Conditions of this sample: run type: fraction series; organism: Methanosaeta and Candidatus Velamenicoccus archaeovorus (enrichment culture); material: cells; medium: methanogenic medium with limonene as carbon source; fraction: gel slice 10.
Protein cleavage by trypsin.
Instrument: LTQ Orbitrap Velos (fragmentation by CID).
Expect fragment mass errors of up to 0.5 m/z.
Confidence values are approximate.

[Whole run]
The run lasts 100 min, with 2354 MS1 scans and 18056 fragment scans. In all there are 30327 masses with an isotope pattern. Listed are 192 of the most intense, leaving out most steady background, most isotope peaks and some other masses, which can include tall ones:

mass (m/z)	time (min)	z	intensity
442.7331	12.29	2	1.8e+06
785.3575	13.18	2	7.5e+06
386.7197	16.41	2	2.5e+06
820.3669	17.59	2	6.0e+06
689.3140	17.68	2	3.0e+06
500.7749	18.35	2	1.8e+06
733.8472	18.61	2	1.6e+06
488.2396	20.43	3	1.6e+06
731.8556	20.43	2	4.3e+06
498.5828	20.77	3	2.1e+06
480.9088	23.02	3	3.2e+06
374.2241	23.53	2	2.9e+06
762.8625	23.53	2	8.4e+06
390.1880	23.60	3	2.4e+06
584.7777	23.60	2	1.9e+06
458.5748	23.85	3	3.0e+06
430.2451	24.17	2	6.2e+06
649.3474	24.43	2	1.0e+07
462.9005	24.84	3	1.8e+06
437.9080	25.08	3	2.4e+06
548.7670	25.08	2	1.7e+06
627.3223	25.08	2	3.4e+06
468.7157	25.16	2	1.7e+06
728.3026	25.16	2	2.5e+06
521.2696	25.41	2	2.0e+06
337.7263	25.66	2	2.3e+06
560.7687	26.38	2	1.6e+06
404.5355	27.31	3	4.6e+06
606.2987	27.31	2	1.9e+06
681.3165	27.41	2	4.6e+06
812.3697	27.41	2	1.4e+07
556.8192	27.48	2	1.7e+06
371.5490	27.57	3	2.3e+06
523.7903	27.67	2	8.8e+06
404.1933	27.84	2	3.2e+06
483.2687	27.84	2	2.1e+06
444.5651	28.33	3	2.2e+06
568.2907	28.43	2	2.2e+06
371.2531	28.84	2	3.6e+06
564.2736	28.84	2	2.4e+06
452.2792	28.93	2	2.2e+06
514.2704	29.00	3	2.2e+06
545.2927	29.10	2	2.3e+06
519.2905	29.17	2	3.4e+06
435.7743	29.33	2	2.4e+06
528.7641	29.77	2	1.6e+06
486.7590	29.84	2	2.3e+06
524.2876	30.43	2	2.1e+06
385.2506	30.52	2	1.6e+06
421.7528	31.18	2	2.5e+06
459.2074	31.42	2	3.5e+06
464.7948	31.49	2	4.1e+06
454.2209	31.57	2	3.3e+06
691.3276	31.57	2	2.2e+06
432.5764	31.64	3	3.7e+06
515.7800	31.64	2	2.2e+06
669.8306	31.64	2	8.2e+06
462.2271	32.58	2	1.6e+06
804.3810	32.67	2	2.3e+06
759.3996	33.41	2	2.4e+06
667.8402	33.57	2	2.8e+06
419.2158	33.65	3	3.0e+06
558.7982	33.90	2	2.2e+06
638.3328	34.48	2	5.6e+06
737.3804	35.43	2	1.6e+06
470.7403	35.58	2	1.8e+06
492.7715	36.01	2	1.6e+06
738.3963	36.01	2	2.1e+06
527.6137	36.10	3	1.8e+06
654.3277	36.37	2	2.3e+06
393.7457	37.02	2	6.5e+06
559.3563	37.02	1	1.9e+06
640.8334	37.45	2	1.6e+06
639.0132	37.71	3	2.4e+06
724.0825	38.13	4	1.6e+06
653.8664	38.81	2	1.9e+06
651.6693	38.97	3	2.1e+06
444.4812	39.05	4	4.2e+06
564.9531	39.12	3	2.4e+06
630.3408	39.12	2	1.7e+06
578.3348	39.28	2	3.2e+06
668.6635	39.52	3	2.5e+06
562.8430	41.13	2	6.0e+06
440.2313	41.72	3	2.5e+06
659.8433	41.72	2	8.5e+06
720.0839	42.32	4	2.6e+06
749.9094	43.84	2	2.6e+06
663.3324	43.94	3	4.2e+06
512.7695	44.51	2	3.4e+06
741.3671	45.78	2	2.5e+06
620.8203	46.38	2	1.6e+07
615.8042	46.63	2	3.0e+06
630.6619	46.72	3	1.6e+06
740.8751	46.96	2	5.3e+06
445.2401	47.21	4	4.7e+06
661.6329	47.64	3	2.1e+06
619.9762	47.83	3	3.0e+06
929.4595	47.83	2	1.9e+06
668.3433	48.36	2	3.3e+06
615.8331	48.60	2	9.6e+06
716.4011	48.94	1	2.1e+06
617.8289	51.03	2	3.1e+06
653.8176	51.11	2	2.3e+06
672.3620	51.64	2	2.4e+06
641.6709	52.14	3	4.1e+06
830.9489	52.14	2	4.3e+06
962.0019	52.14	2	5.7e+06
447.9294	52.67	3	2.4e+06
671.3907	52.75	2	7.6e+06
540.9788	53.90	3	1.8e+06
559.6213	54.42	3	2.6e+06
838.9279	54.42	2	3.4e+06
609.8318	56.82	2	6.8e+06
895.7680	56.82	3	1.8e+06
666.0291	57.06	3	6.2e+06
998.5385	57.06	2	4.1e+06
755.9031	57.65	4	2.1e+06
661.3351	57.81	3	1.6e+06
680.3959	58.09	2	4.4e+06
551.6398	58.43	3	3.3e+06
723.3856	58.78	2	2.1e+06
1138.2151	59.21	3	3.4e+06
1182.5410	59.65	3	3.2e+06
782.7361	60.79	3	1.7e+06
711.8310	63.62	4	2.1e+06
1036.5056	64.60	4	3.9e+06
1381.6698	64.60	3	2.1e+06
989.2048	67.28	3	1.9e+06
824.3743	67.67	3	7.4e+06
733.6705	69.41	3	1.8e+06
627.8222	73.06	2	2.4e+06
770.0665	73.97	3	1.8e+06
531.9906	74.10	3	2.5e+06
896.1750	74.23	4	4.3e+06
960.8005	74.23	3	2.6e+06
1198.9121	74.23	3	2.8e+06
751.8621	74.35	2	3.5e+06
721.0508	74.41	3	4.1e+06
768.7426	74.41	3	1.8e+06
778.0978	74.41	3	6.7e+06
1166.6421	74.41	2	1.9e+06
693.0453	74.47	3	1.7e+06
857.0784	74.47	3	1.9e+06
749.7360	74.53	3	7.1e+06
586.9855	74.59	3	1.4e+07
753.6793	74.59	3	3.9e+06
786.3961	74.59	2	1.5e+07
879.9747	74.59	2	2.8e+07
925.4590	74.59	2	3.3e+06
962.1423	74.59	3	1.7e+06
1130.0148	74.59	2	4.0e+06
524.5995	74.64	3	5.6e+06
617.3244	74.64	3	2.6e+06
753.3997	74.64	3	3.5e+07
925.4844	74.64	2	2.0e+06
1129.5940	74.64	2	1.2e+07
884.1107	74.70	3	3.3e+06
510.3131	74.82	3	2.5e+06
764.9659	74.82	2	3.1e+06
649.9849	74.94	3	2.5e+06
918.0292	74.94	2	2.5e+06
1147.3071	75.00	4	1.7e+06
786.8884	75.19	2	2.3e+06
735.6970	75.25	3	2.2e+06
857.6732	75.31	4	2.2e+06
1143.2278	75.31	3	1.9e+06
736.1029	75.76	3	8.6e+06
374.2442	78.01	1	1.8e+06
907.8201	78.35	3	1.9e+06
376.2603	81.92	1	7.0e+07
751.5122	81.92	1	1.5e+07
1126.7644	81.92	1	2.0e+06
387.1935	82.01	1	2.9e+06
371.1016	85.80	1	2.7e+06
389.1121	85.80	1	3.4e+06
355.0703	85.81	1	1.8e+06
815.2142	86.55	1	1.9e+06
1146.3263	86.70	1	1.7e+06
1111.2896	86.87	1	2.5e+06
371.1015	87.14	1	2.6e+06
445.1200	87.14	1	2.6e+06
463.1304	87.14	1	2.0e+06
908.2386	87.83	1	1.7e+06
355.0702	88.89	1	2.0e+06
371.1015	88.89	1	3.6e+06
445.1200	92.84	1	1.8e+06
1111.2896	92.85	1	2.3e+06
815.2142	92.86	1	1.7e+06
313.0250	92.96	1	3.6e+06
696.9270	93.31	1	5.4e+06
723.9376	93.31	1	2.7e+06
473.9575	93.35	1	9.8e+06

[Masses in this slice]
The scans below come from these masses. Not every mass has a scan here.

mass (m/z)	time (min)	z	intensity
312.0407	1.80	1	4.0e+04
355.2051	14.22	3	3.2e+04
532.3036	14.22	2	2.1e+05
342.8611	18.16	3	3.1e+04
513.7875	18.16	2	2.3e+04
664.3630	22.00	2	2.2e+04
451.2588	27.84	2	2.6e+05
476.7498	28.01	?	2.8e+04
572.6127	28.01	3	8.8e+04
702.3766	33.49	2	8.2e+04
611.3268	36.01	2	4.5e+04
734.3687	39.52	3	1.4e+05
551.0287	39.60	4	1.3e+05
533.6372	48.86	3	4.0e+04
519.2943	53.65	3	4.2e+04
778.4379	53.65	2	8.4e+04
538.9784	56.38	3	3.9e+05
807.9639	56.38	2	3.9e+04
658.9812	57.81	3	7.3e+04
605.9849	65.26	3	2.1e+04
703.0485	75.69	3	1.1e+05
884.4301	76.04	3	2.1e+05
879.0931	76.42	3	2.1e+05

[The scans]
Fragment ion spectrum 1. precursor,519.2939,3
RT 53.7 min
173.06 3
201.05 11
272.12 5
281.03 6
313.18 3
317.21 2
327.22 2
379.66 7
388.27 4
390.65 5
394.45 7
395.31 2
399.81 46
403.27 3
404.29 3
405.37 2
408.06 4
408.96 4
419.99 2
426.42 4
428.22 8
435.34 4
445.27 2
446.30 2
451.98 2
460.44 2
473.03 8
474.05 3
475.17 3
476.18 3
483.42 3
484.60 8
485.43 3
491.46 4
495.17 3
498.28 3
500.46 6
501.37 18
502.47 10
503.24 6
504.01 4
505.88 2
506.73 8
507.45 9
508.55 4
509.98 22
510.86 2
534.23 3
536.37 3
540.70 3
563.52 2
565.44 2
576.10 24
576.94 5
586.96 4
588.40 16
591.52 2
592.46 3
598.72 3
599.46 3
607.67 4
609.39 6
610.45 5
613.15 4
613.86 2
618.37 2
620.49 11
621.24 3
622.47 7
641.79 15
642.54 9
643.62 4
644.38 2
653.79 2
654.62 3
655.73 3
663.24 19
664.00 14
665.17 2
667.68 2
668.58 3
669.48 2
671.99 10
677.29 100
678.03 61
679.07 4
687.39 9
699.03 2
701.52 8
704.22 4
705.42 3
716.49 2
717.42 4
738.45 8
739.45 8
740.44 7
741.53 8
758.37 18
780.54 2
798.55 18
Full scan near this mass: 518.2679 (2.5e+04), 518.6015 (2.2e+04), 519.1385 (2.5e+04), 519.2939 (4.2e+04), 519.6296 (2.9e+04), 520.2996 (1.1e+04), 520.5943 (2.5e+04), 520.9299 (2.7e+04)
What each peak is:
y(3) +LGK 317.21
y(4) +A 388.27
y(5) +I 501.37
y(6) +S 588.40
y(7) +L 701.52
y(8) +P 798.55
y(8)(2+) 399.81
y(14)(2+) 671.99
b(3) +VNV 313.18
b(7) 687.39
b(8) +A 758.37
b(13)(2+) 620.49
b(14)(2+) +L 677.29
b(12)-18(2+) 576.10
Hits:
#1 VNVATSDAPLSIALGK	near certain, 99%

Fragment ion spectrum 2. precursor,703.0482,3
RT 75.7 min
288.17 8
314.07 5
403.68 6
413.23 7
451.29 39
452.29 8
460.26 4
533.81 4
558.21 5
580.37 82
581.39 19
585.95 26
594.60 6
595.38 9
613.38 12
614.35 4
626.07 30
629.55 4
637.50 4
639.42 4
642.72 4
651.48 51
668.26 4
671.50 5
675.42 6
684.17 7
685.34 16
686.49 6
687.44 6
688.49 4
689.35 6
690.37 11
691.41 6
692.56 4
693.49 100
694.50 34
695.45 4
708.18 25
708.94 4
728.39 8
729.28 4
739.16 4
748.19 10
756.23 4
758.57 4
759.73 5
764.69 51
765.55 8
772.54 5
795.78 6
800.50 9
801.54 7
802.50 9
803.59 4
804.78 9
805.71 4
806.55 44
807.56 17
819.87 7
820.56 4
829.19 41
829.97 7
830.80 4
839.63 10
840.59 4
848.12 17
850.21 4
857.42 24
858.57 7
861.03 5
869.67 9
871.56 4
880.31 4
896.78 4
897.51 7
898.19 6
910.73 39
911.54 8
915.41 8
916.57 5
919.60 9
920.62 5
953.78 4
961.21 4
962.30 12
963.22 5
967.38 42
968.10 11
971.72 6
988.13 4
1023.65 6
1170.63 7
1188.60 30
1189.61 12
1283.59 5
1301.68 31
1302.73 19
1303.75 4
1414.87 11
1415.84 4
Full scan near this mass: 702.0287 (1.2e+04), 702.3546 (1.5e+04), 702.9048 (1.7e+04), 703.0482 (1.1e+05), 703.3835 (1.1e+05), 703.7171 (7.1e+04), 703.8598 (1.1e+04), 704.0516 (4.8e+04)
What each peak is:
y(2) +LR 288.17
y(3) +Y 451.29
y(4) +E 580.37
y(5) +L 693.49
y(6) +I 806.55
y(7) +L 919.60
y(8)(2+) +F 533.81
y(10)(2+) +PS 626.07
y(11)(2+) +E 690.37
y(12)(2+) +D 748.19
y(13)(2+) +I 804.78
y(14)(2+) +S 848.12
y(15)(2+) +V 897.51
y(16)(2+) +E 962.30
b(4) 413.23
b(6) +SI 613.38
b(7) +D 728.39
b(8) +E 857.42
b(11) +PSF 1188.60
b(12) +L 1301.68
b(12)(2+) 651.48
b(13) +I 1414.87
b(13)(2+) 708.18
b(14)(2+) +L 764.69
b(15)(2+) +E 829.19
b(16)(2+) +Y 910.73
b(17)(2+) +L 967.38
y(5)-18 675.42
b(6)-18 595.38
b(11)-18 1170.63
b(11)-18(2+) 585.95
y(3) isotope 452.29
y(4) isotope 581.39
b(6) isotope 614.35
y(5) isotope 694.50
b(7) isotope 729.28
y(6) isotope 807.56
b(8) isotope 858.57
y(7) isotope 920.62
b(11) isotope 1189.61
b(12) isotope 1302.73
b(13) isotope 1415.84
Hits:
#1 LAEVSIDEPSFLILEYLR	near certain, 99%

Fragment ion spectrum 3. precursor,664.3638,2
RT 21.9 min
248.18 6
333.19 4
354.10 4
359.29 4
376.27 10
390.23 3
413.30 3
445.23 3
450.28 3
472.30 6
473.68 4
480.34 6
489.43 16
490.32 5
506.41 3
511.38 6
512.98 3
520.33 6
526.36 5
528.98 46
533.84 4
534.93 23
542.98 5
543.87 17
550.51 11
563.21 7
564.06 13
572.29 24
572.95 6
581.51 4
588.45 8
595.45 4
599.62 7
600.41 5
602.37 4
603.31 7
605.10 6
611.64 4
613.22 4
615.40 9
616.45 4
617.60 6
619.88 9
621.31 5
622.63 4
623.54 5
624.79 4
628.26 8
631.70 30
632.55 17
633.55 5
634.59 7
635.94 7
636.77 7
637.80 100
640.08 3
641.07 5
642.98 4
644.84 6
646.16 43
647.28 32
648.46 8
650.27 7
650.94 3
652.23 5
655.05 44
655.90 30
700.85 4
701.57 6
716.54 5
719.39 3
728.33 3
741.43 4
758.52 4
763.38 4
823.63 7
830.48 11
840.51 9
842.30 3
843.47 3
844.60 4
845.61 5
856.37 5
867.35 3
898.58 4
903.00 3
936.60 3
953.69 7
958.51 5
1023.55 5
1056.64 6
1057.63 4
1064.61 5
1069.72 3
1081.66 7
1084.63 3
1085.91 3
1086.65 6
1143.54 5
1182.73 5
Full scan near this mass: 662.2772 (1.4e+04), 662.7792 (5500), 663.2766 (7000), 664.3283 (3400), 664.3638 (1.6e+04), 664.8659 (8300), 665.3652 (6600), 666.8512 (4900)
What each peak is: no ion series assigned
Hits: no confident match

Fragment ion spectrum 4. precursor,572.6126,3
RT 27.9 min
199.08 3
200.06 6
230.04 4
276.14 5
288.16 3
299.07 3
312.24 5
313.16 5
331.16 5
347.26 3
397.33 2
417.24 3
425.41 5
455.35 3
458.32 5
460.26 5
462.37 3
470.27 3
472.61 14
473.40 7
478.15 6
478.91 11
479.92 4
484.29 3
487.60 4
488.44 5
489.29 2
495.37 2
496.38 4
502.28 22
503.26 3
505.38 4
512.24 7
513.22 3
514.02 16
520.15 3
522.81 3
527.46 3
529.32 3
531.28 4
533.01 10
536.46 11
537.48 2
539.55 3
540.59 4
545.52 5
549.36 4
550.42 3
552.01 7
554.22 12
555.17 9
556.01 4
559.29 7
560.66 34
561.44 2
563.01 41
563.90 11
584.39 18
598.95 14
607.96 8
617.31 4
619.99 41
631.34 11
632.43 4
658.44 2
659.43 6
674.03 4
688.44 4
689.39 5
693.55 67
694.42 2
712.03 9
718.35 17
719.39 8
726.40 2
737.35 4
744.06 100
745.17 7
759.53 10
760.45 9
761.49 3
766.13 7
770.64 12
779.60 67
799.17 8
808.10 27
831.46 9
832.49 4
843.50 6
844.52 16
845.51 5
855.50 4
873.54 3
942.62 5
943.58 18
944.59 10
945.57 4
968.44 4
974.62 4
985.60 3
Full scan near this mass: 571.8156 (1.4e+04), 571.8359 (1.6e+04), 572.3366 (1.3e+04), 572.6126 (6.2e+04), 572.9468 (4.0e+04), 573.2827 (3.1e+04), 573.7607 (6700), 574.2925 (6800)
What each peak is:
y(2) +TR 276.14
y(4) +PE 502.28
y(5) +D 617.31
y(10)(2+) 584.39
y(11)(2+) +A 619.99
y(12)(2+) +F 693.55
y(13)(2+) +T 744.06
y(14)(2+) +A 779.60
y(15)(2+) +G 808.10
b(3) +TGA 230.04
b(4) +T 331.16
b(5) +F 478.15
b(6) +A 549.36
b(12)-18(2+) 598.95
b(14)-18(2+) 712.03
y(4) isotope 503.26
Hits:
#1 TGATFAGTTYKDPETR	near certain, 99%

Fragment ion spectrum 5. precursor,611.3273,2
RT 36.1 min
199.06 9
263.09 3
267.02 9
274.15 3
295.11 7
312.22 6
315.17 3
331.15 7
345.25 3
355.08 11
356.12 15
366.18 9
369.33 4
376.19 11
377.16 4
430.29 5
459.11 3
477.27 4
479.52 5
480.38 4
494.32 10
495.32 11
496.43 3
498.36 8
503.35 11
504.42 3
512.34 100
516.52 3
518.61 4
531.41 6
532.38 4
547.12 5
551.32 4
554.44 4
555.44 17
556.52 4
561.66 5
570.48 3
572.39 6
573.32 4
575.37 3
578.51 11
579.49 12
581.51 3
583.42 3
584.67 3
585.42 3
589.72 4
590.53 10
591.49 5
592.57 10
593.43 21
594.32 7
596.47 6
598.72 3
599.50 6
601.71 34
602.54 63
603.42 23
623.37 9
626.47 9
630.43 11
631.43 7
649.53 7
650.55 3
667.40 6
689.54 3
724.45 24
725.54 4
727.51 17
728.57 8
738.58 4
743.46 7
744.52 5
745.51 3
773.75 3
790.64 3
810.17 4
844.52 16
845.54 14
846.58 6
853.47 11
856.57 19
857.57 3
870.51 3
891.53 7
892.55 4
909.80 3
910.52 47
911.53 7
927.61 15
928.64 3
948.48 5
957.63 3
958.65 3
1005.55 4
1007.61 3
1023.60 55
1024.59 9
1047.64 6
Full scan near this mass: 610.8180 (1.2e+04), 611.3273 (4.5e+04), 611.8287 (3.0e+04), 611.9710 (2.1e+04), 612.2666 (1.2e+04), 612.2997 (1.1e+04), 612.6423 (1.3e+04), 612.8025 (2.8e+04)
What each peak is:
y(2) +VR 274.15
y(3) +G 331.15
y(4) +Y 494.32
y(5) +E 623.37
y(6) +T 724.45
y(7) +E 853.47
y(8) +G 910.52
y(9) +I 1023.60
y(9)(2+) 512.34
b(2) +VV 199.06
b(4) +IG 369.33
b(5) +E 498.36
b(6) +T 599.50
b(8) +EY 891.53
b(9) +G 948.48
b(10) +V 1047.64
y(4)-17 477.27
y(9)-18 1005.55
precursor-18(2+) 602.54
y(6) isotope 725.54
y(8) isotope 911.53
y(9) isotope 1024.59
Hits:
#1 VVIGETEYGVR	near certain, 99%

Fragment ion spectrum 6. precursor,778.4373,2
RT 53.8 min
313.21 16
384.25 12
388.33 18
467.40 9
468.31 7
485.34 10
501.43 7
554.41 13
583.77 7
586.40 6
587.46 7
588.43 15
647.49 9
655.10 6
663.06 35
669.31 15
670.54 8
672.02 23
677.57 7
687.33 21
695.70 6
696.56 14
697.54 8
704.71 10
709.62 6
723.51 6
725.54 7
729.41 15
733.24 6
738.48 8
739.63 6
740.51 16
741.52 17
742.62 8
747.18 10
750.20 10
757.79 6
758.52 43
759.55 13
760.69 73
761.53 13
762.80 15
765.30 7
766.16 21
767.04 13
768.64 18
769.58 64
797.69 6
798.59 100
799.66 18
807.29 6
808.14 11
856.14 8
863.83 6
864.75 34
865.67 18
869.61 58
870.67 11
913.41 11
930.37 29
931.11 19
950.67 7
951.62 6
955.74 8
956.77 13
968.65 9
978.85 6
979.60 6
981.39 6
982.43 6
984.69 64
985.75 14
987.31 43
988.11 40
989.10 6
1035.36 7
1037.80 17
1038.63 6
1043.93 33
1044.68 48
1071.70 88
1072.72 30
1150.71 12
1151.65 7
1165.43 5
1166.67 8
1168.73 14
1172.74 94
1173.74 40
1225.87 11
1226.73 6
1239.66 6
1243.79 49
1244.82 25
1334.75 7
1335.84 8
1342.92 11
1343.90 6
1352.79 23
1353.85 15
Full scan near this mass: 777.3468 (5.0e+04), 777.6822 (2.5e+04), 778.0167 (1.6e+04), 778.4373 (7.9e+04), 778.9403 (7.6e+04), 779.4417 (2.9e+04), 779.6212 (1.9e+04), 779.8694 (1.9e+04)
The same neutral mass as scan 1, at another charge and at about the same time. Recurring here: scan 1's b(3), b(7), b(8), y(4), y(5), y(6), y(8) and y(14)(2+).
What each peak is:
y(4) 388.33
y(5) +I 501.43
y(6) +S 588.43
y(8) +PL 798.59
y(9) +A 869.61
y(10) +D 984.69
y(11) +S 1071.70
y(12) +T 1172.74
y(13) +A 1243.79
y(14) +V 1342.92
y(14)(2+) 672.02
b(3) +VNV 313.21
b(4) +A 384.25
b(5) +T 485.34
b(7) +SD 687.33
b(8) +A 758.52
b(10) +PL 968.65
b(12) +SI 1168.73
b(13) +A 1239.66
b(14) +L 1352.79
b(5)-18 467.40
b(6)-18 554.41
b(7)-18 669.31
b(8)-18 740.51
b(10)-18 950.67
b(12)-18 1150.71
b(14)-18 1334.75
b(14)-17 1335.84
precursor-18(2+) 769.58
b(8) isotope 759.55
y(8) isotope 799.66
y(9) isotope 870.67
y(10) isotope 985.75
y(11) isotope 1072.72
y(12) isotope 1173.74
y(13) isotope 1244.82
y(14) isotope 1343.90
b(14) isotope 1353.85
Hits:
#1 VNVATSDAPLSIALGK	near certain, 99%

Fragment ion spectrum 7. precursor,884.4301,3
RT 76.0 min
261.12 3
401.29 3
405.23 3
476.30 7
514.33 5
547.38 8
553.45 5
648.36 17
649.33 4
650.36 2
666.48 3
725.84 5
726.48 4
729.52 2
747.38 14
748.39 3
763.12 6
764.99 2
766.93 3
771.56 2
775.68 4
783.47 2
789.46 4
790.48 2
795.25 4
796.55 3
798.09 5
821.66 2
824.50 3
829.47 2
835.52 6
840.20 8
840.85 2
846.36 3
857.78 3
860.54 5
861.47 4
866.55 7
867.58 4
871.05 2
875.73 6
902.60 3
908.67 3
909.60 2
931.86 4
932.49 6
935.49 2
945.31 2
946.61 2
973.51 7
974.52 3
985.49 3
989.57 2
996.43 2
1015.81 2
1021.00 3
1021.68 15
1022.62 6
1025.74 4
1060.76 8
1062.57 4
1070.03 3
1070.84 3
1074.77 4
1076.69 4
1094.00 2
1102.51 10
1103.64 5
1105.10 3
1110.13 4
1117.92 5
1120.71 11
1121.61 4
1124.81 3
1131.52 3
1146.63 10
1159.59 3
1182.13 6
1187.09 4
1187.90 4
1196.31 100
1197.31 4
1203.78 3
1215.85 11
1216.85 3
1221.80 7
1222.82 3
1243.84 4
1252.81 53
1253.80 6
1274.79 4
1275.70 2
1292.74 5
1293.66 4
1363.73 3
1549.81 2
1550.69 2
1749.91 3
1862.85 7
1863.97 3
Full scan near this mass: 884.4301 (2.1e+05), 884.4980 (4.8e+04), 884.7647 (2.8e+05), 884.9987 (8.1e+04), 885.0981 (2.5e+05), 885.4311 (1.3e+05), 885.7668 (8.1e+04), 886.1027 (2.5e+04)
What each peak is:
y(2) +LE 261.12
y(7) 789.46
y(9) +AL 973.51
y(10) +E 1102.51
b(10) 1076.69
b(14) 1549.81
b(16) +EA 1749.91
b(17) +L 1862.85
b(19)(2+) +QE 1060.76
b(21)(2+) +DG 1146.63
b(22)(2+) +V 1196.31
b(23)(2+) +L 1252.81
b(8)-18 783.47
y(9) isotope 974.52
y(10) isotope 1103.64
b(14) isotope 1550.69
b(17) isotope 1863.97
Hits:
#1 SELALTEGQFM(+15.99)QVVEALQEDGVLE	very likely, 90%

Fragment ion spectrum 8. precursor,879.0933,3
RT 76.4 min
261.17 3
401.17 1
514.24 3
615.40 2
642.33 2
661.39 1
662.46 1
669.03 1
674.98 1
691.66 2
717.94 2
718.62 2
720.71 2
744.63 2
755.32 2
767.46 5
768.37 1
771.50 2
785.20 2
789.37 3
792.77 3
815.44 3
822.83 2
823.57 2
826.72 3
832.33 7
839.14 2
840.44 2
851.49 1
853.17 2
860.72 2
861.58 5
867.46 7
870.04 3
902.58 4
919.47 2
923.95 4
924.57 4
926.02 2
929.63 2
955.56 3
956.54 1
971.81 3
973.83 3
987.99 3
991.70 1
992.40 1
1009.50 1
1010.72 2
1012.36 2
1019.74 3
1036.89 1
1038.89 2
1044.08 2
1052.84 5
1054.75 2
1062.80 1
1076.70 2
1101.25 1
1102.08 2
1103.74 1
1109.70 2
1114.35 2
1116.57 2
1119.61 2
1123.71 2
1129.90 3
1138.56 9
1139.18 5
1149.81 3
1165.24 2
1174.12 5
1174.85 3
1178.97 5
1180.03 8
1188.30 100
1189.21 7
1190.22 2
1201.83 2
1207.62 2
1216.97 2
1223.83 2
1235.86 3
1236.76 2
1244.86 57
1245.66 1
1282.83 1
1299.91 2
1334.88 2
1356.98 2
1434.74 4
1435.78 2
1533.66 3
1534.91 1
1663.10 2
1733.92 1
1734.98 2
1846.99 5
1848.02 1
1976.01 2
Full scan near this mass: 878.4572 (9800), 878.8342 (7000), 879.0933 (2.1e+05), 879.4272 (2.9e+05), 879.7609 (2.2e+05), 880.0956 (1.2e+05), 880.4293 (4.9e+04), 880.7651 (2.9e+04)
Compared with scan 7, this peptide measures about 16.01 Da lighter. Shared peaks include that scan's y(2) and y(7). Shifted by that mass, divided by the ion's charge: that scan's b(14) to 1533.66, b(17) to 1846.99, b(21)(2+) to 1138.56, b(22)(2+) to 1188.30, b(23)(2+) to 1244.86.
What each peak is:
y(2) +LE 261.17
y(7) 789.37
y(8) +L 902.58
b(9) 929.63
b(11) +FM 1207.62
b(13) +QV 1434.74
b(14) +V 1533.66
b(14)(2+) 767.46
b(16)(2+) +EA 867.46
b(17) +L 1846.99
b(17)(2+) 923.95
b(18)(2+) +Q 987.99
b(21)(2+) +EDG 1138.56
b(22)(2+) +V 1188.30
b(23)(2+) +L 1244.86
y(9)-18 955.56
b(23)-18(2+) 1235.86
y(9)-18 isotope 956.54
b(13) isotope 1435.78
b(17) isotope 1848.02
Hits:
#1 SELALTEGQFMQVVEALQEDGVLE	very likely, 90%

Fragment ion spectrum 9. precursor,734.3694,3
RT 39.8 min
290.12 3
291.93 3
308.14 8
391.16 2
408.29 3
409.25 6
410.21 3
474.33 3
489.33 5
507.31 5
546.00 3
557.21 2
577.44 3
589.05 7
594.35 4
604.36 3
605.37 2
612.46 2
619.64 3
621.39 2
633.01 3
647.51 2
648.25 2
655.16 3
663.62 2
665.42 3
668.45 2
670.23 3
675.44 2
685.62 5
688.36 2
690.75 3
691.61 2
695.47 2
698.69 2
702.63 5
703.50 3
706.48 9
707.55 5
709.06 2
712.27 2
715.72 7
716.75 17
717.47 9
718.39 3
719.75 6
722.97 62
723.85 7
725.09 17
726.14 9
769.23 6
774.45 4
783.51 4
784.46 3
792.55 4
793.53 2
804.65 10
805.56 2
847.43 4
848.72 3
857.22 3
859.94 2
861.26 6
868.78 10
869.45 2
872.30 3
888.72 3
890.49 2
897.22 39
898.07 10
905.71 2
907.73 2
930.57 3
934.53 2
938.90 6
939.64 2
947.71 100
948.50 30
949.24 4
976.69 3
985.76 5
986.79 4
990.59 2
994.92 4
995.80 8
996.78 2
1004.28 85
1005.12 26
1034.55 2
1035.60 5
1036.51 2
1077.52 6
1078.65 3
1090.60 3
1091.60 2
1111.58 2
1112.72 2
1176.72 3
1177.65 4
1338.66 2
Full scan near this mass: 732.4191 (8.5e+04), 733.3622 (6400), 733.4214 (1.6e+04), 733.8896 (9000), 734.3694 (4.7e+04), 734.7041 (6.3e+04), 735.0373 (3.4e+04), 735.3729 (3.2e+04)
What each peak is:
y(4) 489.33
y(5) +D 604.36
y(6) +I 717.47
y(7) +G 774.45
y(10) +TQS 1090.60
y(15)(2+) 804.65
y(16)(2+) +Q 868.78
y(17)(2+) +G 897.22
y(18)(2+) +T 947.71
y(19)(2+) +I 1004.28
b(3) +GHI 308.14
b(4) +T 409.25
b(6) +GQ 594.35
b(7) +A 665.42
b(11) 1111.58
y(6) isotope 718.39
y(10) isotope 1091.60
Hits:
#1 GHITGQAVEAFTQSGIDKEGR	near certain, 99%

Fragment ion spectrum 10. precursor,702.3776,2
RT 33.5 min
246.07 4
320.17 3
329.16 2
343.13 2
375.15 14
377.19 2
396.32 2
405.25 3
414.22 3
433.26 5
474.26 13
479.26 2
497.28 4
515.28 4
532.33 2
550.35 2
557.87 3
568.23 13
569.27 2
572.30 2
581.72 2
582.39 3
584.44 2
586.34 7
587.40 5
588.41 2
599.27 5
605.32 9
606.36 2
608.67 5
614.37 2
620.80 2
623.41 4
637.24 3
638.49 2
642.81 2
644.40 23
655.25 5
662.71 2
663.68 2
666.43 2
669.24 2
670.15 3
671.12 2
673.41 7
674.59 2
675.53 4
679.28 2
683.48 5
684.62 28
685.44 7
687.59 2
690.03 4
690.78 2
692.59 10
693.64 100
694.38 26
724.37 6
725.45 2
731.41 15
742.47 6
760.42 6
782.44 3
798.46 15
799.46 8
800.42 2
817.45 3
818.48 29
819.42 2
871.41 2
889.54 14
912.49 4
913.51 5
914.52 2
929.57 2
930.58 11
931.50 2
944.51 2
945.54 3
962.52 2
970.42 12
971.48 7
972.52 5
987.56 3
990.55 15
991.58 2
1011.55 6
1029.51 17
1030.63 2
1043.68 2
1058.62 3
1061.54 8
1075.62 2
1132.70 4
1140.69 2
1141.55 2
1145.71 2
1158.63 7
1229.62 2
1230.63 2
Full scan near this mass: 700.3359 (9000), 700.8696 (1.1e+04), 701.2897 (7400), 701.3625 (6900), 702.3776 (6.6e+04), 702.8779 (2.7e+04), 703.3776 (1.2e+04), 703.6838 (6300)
What each peak is:
y(3) +EAR 375.15
y(4) +V 474.26
y(5) +L 587.40
y(6) +G 644.40
y(7) +S 731.41
y(8) +S 818.48
y(9) +A 889.54
y(10) +T 990.55
y(11) +A 1061.54
y(12) +A 1132.70
y(13)(2+) +I 623.41
b(4) 343.13
b(5) +A 414.22
b(6) +T 515.28
b(7) +A 586.34
b(8) +S 673.41
b(9) +S 760.42
b(10) +G 817.45
b(11) +L 930.58
b(12) +V 1029.51
b(13) +E 1158.63
b(14) +A 1229.62
y(9)-18 871.41
b(5)-18 396.32
b(6)-18 497.28
b(7)-18 568.23
b(9)-18 742.47
b(11)-18 912.49
b(12)-18 1011.55
b(13)-18 1140.69
precursor-18(2+) 693.64
y(5) isotope 588.41
b(8) isotope 674.59
y(8) isotope 819.42
b(11) isotope 931.50
y(10) isotope 991.58
b(12) isotope 1030.63
b(13)-18 isotope 1141.55
b(14) isotope 1230.63
Hits:
#1 SAIAATASSGLVEAR	near certain, 99%

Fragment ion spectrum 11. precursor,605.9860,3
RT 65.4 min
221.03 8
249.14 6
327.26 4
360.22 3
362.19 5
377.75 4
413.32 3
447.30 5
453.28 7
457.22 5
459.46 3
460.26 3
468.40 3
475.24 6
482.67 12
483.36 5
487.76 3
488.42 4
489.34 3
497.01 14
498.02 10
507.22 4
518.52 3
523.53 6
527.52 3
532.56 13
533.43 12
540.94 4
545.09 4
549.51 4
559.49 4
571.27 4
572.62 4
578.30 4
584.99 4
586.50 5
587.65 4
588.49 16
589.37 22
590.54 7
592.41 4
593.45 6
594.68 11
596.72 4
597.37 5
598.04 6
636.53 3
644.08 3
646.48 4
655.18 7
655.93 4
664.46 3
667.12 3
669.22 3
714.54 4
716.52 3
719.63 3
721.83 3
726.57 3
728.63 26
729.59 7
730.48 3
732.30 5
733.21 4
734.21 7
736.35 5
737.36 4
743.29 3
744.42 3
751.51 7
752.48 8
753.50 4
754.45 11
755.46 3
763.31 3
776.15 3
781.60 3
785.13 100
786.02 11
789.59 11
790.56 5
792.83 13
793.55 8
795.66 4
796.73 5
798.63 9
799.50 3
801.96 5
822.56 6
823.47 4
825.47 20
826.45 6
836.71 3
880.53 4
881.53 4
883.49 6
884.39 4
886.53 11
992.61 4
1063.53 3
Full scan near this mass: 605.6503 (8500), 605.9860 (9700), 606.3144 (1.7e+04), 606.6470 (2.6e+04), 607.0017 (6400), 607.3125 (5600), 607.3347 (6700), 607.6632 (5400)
What each peak is:
y(3) +QGR 360.22
y(4) +F 507.22
b(3) +RVA 327.26
b(8) 880.53
b(13)(2+) 728.63
b(14)(2+) +Q 792.83
y(10)-18(2+) 588.49
y(9)(2+) or b(10)(2+) 532.56
Hits:
#1 RVAPVVEEIADEFQGR selected as M+1	near certain, 99%

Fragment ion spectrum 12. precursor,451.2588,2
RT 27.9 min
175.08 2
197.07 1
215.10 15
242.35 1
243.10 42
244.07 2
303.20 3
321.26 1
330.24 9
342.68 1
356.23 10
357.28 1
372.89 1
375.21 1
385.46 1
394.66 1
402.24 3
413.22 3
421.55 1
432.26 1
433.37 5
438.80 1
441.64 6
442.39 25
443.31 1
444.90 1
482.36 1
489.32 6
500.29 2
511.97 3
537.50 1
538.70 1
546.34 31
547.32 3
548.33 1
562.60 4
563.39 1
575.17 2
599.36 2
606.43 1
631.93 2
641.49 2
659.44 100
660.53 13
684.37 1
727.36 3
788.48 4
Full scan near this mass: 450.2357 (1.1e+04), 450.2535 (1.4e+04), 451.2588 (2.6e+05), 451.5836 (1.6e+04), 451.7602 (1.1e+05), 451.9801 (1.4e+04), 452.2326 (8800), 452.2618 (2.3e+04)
What each peak is:
y(2) +QR 303.20
y(3) +V 402.24
y(4) +S 489.32
y(5) +G 546.34
y(6) +L 659.44
y(6)(2+) 330.24
y(7) +E 788.48
b(2) +LE 243.10
b(3) +L 356.23
b(4) +G 413.22
b(5) +S 500.29
b(7) +VQ 727.36
y(6)-18 641.49
a(2) 215.10
precursor-18(2+) 442.39
b(3) isotope 357.28
y(5) isotope 547.32
y(6) isotope 660.53
Hits:
#1 LELGSVQR	near certain, 99%

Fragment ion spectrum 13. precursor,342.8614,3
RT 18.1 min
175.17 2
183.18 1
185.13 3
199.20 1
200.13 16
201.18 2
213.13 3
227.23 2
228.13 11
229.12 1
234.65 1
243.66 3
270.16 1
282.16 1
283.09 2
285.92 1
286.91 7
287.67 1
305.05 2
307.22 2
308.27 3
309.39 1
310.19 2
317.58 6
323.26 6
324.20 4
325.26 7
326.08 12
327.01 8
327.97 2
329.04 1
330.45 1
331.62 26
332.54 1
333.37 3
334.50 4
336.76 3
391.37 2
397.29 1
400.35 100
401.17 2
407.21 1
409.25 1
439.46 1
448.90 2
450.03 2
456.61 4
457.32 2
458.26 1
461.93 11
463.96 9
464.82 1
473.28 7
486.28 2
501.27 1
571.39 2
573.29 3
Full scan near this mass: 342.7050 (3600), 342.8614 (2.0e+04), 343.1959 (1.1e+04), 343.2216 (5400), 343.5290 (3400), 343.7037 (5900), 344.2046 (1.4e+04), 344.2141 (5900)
What each peak is:
y(1) +R 175.17
y(4) +SHS 486.28
y(4)(2+) 243.66
y(5) +S 573.29
y(7)(2+) +IL 400.35
b(2) +NL 228.13
b(3)-18 323.26
a(2) or y(3)(2+) 200.13
Hits:
#1 NLILSSHSR	near certain, 98%

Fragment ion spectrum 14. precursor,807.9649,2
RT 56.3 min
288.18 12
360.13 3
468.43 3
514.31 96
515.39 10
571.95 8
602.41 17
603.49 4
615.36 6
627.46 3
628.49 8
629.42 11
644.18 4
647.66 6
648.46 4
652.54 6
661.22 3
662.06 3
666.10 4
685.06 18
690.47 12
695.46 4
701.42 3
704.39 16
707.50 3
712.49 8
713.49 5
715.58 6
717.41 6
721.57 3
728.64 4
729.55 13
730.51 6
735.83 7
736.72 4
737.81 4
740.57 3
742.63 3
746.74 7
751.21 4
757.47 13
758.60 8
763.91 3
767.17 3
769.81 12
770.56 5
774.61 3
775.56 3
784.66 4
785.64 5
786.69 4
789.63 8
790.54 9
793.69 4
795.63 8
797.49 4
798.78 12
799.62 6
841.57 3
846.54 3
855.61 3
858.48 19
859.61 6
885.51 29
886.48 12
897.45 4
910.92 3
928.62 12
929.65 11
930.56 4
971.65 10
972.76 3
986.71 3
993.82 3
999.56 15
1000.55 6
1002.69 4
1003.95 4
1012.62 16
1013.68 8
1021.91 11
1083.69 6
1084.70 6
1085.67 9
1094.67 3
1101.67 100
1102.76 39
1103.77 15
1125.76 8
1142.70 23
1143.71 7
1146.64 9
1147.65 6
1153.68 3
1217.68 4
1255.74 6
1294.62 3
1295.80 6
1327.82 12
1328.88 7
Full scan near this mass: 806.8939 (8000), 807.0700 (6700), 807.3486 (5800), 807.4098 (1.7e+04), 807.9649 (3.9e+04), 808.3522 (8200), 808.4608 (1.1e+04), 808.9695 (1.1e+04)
What each peak is:
y(2) +LR 288.18
y(4) +PE 514.31
y(5) +D 629.42
y(7) +TK 858.48
y(8) +L 971.65
y(9) +N 1085.67
y(10) +G 1142.70
y(10)(2+) 571.95
y(11) +I 1255.74
y(11)(2+) 628.49
y(12)(2+) +L 685.06
b(9) 986.71
b(10) +D 1101.67
b(12) +PE 1327.82
b(6)-17 627.46
b(10)-18 1083.69
a(7) 729.55
y(6) or b(7) 757.47
y(4) isotope 515.39
y(7) isotope 859.61
y(8) isotope 972.76
b(10) isotope 1102.76
y(10) isotope 1143.71
b(12) isotope 1328.88
Hits:
#1 VFLIGNLTKDPELR	near certain, 99%

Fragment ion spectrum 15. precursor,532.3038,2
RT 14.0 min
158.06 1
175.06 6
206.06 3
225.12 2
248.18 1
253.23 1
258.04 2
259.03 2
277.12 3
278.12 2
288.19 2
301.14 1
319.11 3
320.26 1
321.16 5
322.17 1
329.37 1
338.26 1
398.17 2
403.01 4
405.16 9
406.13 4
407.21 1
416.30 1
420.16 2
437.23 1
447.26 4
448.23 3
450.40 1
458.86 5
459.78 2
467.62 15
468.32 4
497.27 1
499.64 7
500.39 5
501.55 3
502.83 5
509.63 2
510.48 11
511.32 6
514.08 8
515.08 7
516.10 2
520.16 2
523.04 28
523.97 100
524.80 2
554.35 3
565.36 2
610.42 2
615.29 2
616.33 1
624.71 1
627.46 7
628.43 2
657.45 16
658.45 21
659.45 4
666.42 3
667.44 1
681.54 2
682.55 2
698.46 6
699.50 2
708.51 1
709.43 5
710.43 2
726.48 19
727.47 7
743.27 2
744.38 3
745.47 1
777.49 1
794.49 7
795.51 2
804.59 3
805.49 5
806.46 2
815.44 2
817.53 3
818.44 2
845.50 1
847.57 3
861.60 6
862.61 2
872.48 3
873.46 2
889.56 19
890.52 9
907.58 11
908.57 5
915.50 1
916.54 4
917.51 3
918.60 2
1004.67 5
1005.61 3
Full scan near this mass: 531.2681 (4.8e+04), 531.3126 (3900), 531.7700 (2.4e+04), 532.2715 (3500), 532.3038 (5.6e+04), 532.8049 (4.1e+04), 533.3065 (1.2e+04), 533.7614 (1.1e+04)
What each peak is:
y(4) 565.36
y(5) +T 666.42
y(6) +Q 794.49
y(7) +L 907.58
b(5) 627.46
b(6) +V 726.48
b(7) +Y 889.56
b(6)-17 709.43
b(7)-17 872.48
a(6) 698.46
a(7) 861.60
precursor-18(2+) 523.04
b(5) isotope 628.43
y(5) isotope 667.44
b(6)-17 isotope 710.43
b(6) isotope 727.47
y(6) isotope 795.51
b(7)-17 isotope 873.46
y(7) isotope 908.57
Hits:
#1 RLQTQVYR	near certain, 99%

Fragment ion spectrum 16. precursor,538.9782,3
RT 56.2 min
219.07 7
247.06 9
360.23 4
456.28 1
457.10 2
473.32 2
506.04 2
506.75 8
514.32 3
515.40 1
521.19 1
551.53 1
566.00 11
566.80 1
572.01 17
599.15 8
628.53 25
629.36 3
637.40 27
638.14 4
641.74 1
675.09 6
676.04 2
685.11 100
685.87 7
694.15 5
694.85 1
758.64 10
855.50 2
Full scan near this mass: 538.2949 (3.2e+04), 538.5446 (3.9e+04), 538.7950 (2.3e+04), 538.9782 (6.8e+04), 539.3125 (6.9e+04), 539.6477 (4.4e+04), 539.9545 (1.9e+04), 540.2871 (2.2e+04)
The same neutral mass as scan 14, in a different charge state and at about the same time. The peaks in common include that scan's y(4), y(10)(2+), y(11)(2+) and y(12)(2+).
What each peak is:
y(4) 514.32
y(10)(2+) 572.01
y(11)(2+) +I 628.53
y(12)(2+) +L 685.11
y(12)(3+) 457.10
y(13)(2+) +F 758.64
b(2) +VF 247.06
b(3) +L 360.23
b(4) +I 473.32
a(2) 219.07
y(4) isotope 515.40
Hits:
#1 VFLIGNLTKDPELR	very likely, 90%

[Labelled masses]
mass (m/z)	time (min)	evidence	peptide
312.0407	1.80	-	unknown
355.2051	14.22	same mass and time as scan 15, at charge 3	RLQTQVYR
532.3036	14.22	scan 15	RLQTQVYR
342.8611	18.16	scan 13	NLILSSHSR
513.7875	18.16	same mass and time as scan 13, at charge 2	NLILSSHSR
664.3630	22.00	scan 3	unknown
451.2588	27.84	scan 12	LELGSVQR
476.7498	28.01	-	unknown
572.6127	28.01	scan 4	TGATFAGTTYKDPETR
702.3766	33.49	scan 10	SAIAATASSGLVEAR
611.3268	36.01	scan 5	VVIGETEYGVR
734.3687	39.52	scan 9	GHITGQAVEAFTQSGIDKEGR
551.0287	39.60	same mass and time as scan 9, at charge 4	GHITGQAVEAFTQSGIDKEGR
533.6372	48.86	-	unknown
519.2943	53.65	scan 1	VNVATSDAPLSIALGK
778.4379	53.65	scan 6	VNVATSDAPLSIALGK
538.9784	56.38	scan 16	VFLIGNLTKDPELR
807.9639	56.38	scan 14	VFLIGNLTKDPELR
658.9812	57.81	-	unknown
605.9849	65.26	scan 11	RVAPVVEEIADEFQGR selected as M+1
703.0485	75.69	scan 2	LAEVSIDEPSFLILEYLR
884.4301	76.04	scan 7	SELALTEGQFM(+15.99)QVVEALQEDGVLE
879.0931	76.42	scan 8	SELALTEGQFMQVVEALQEDGVLE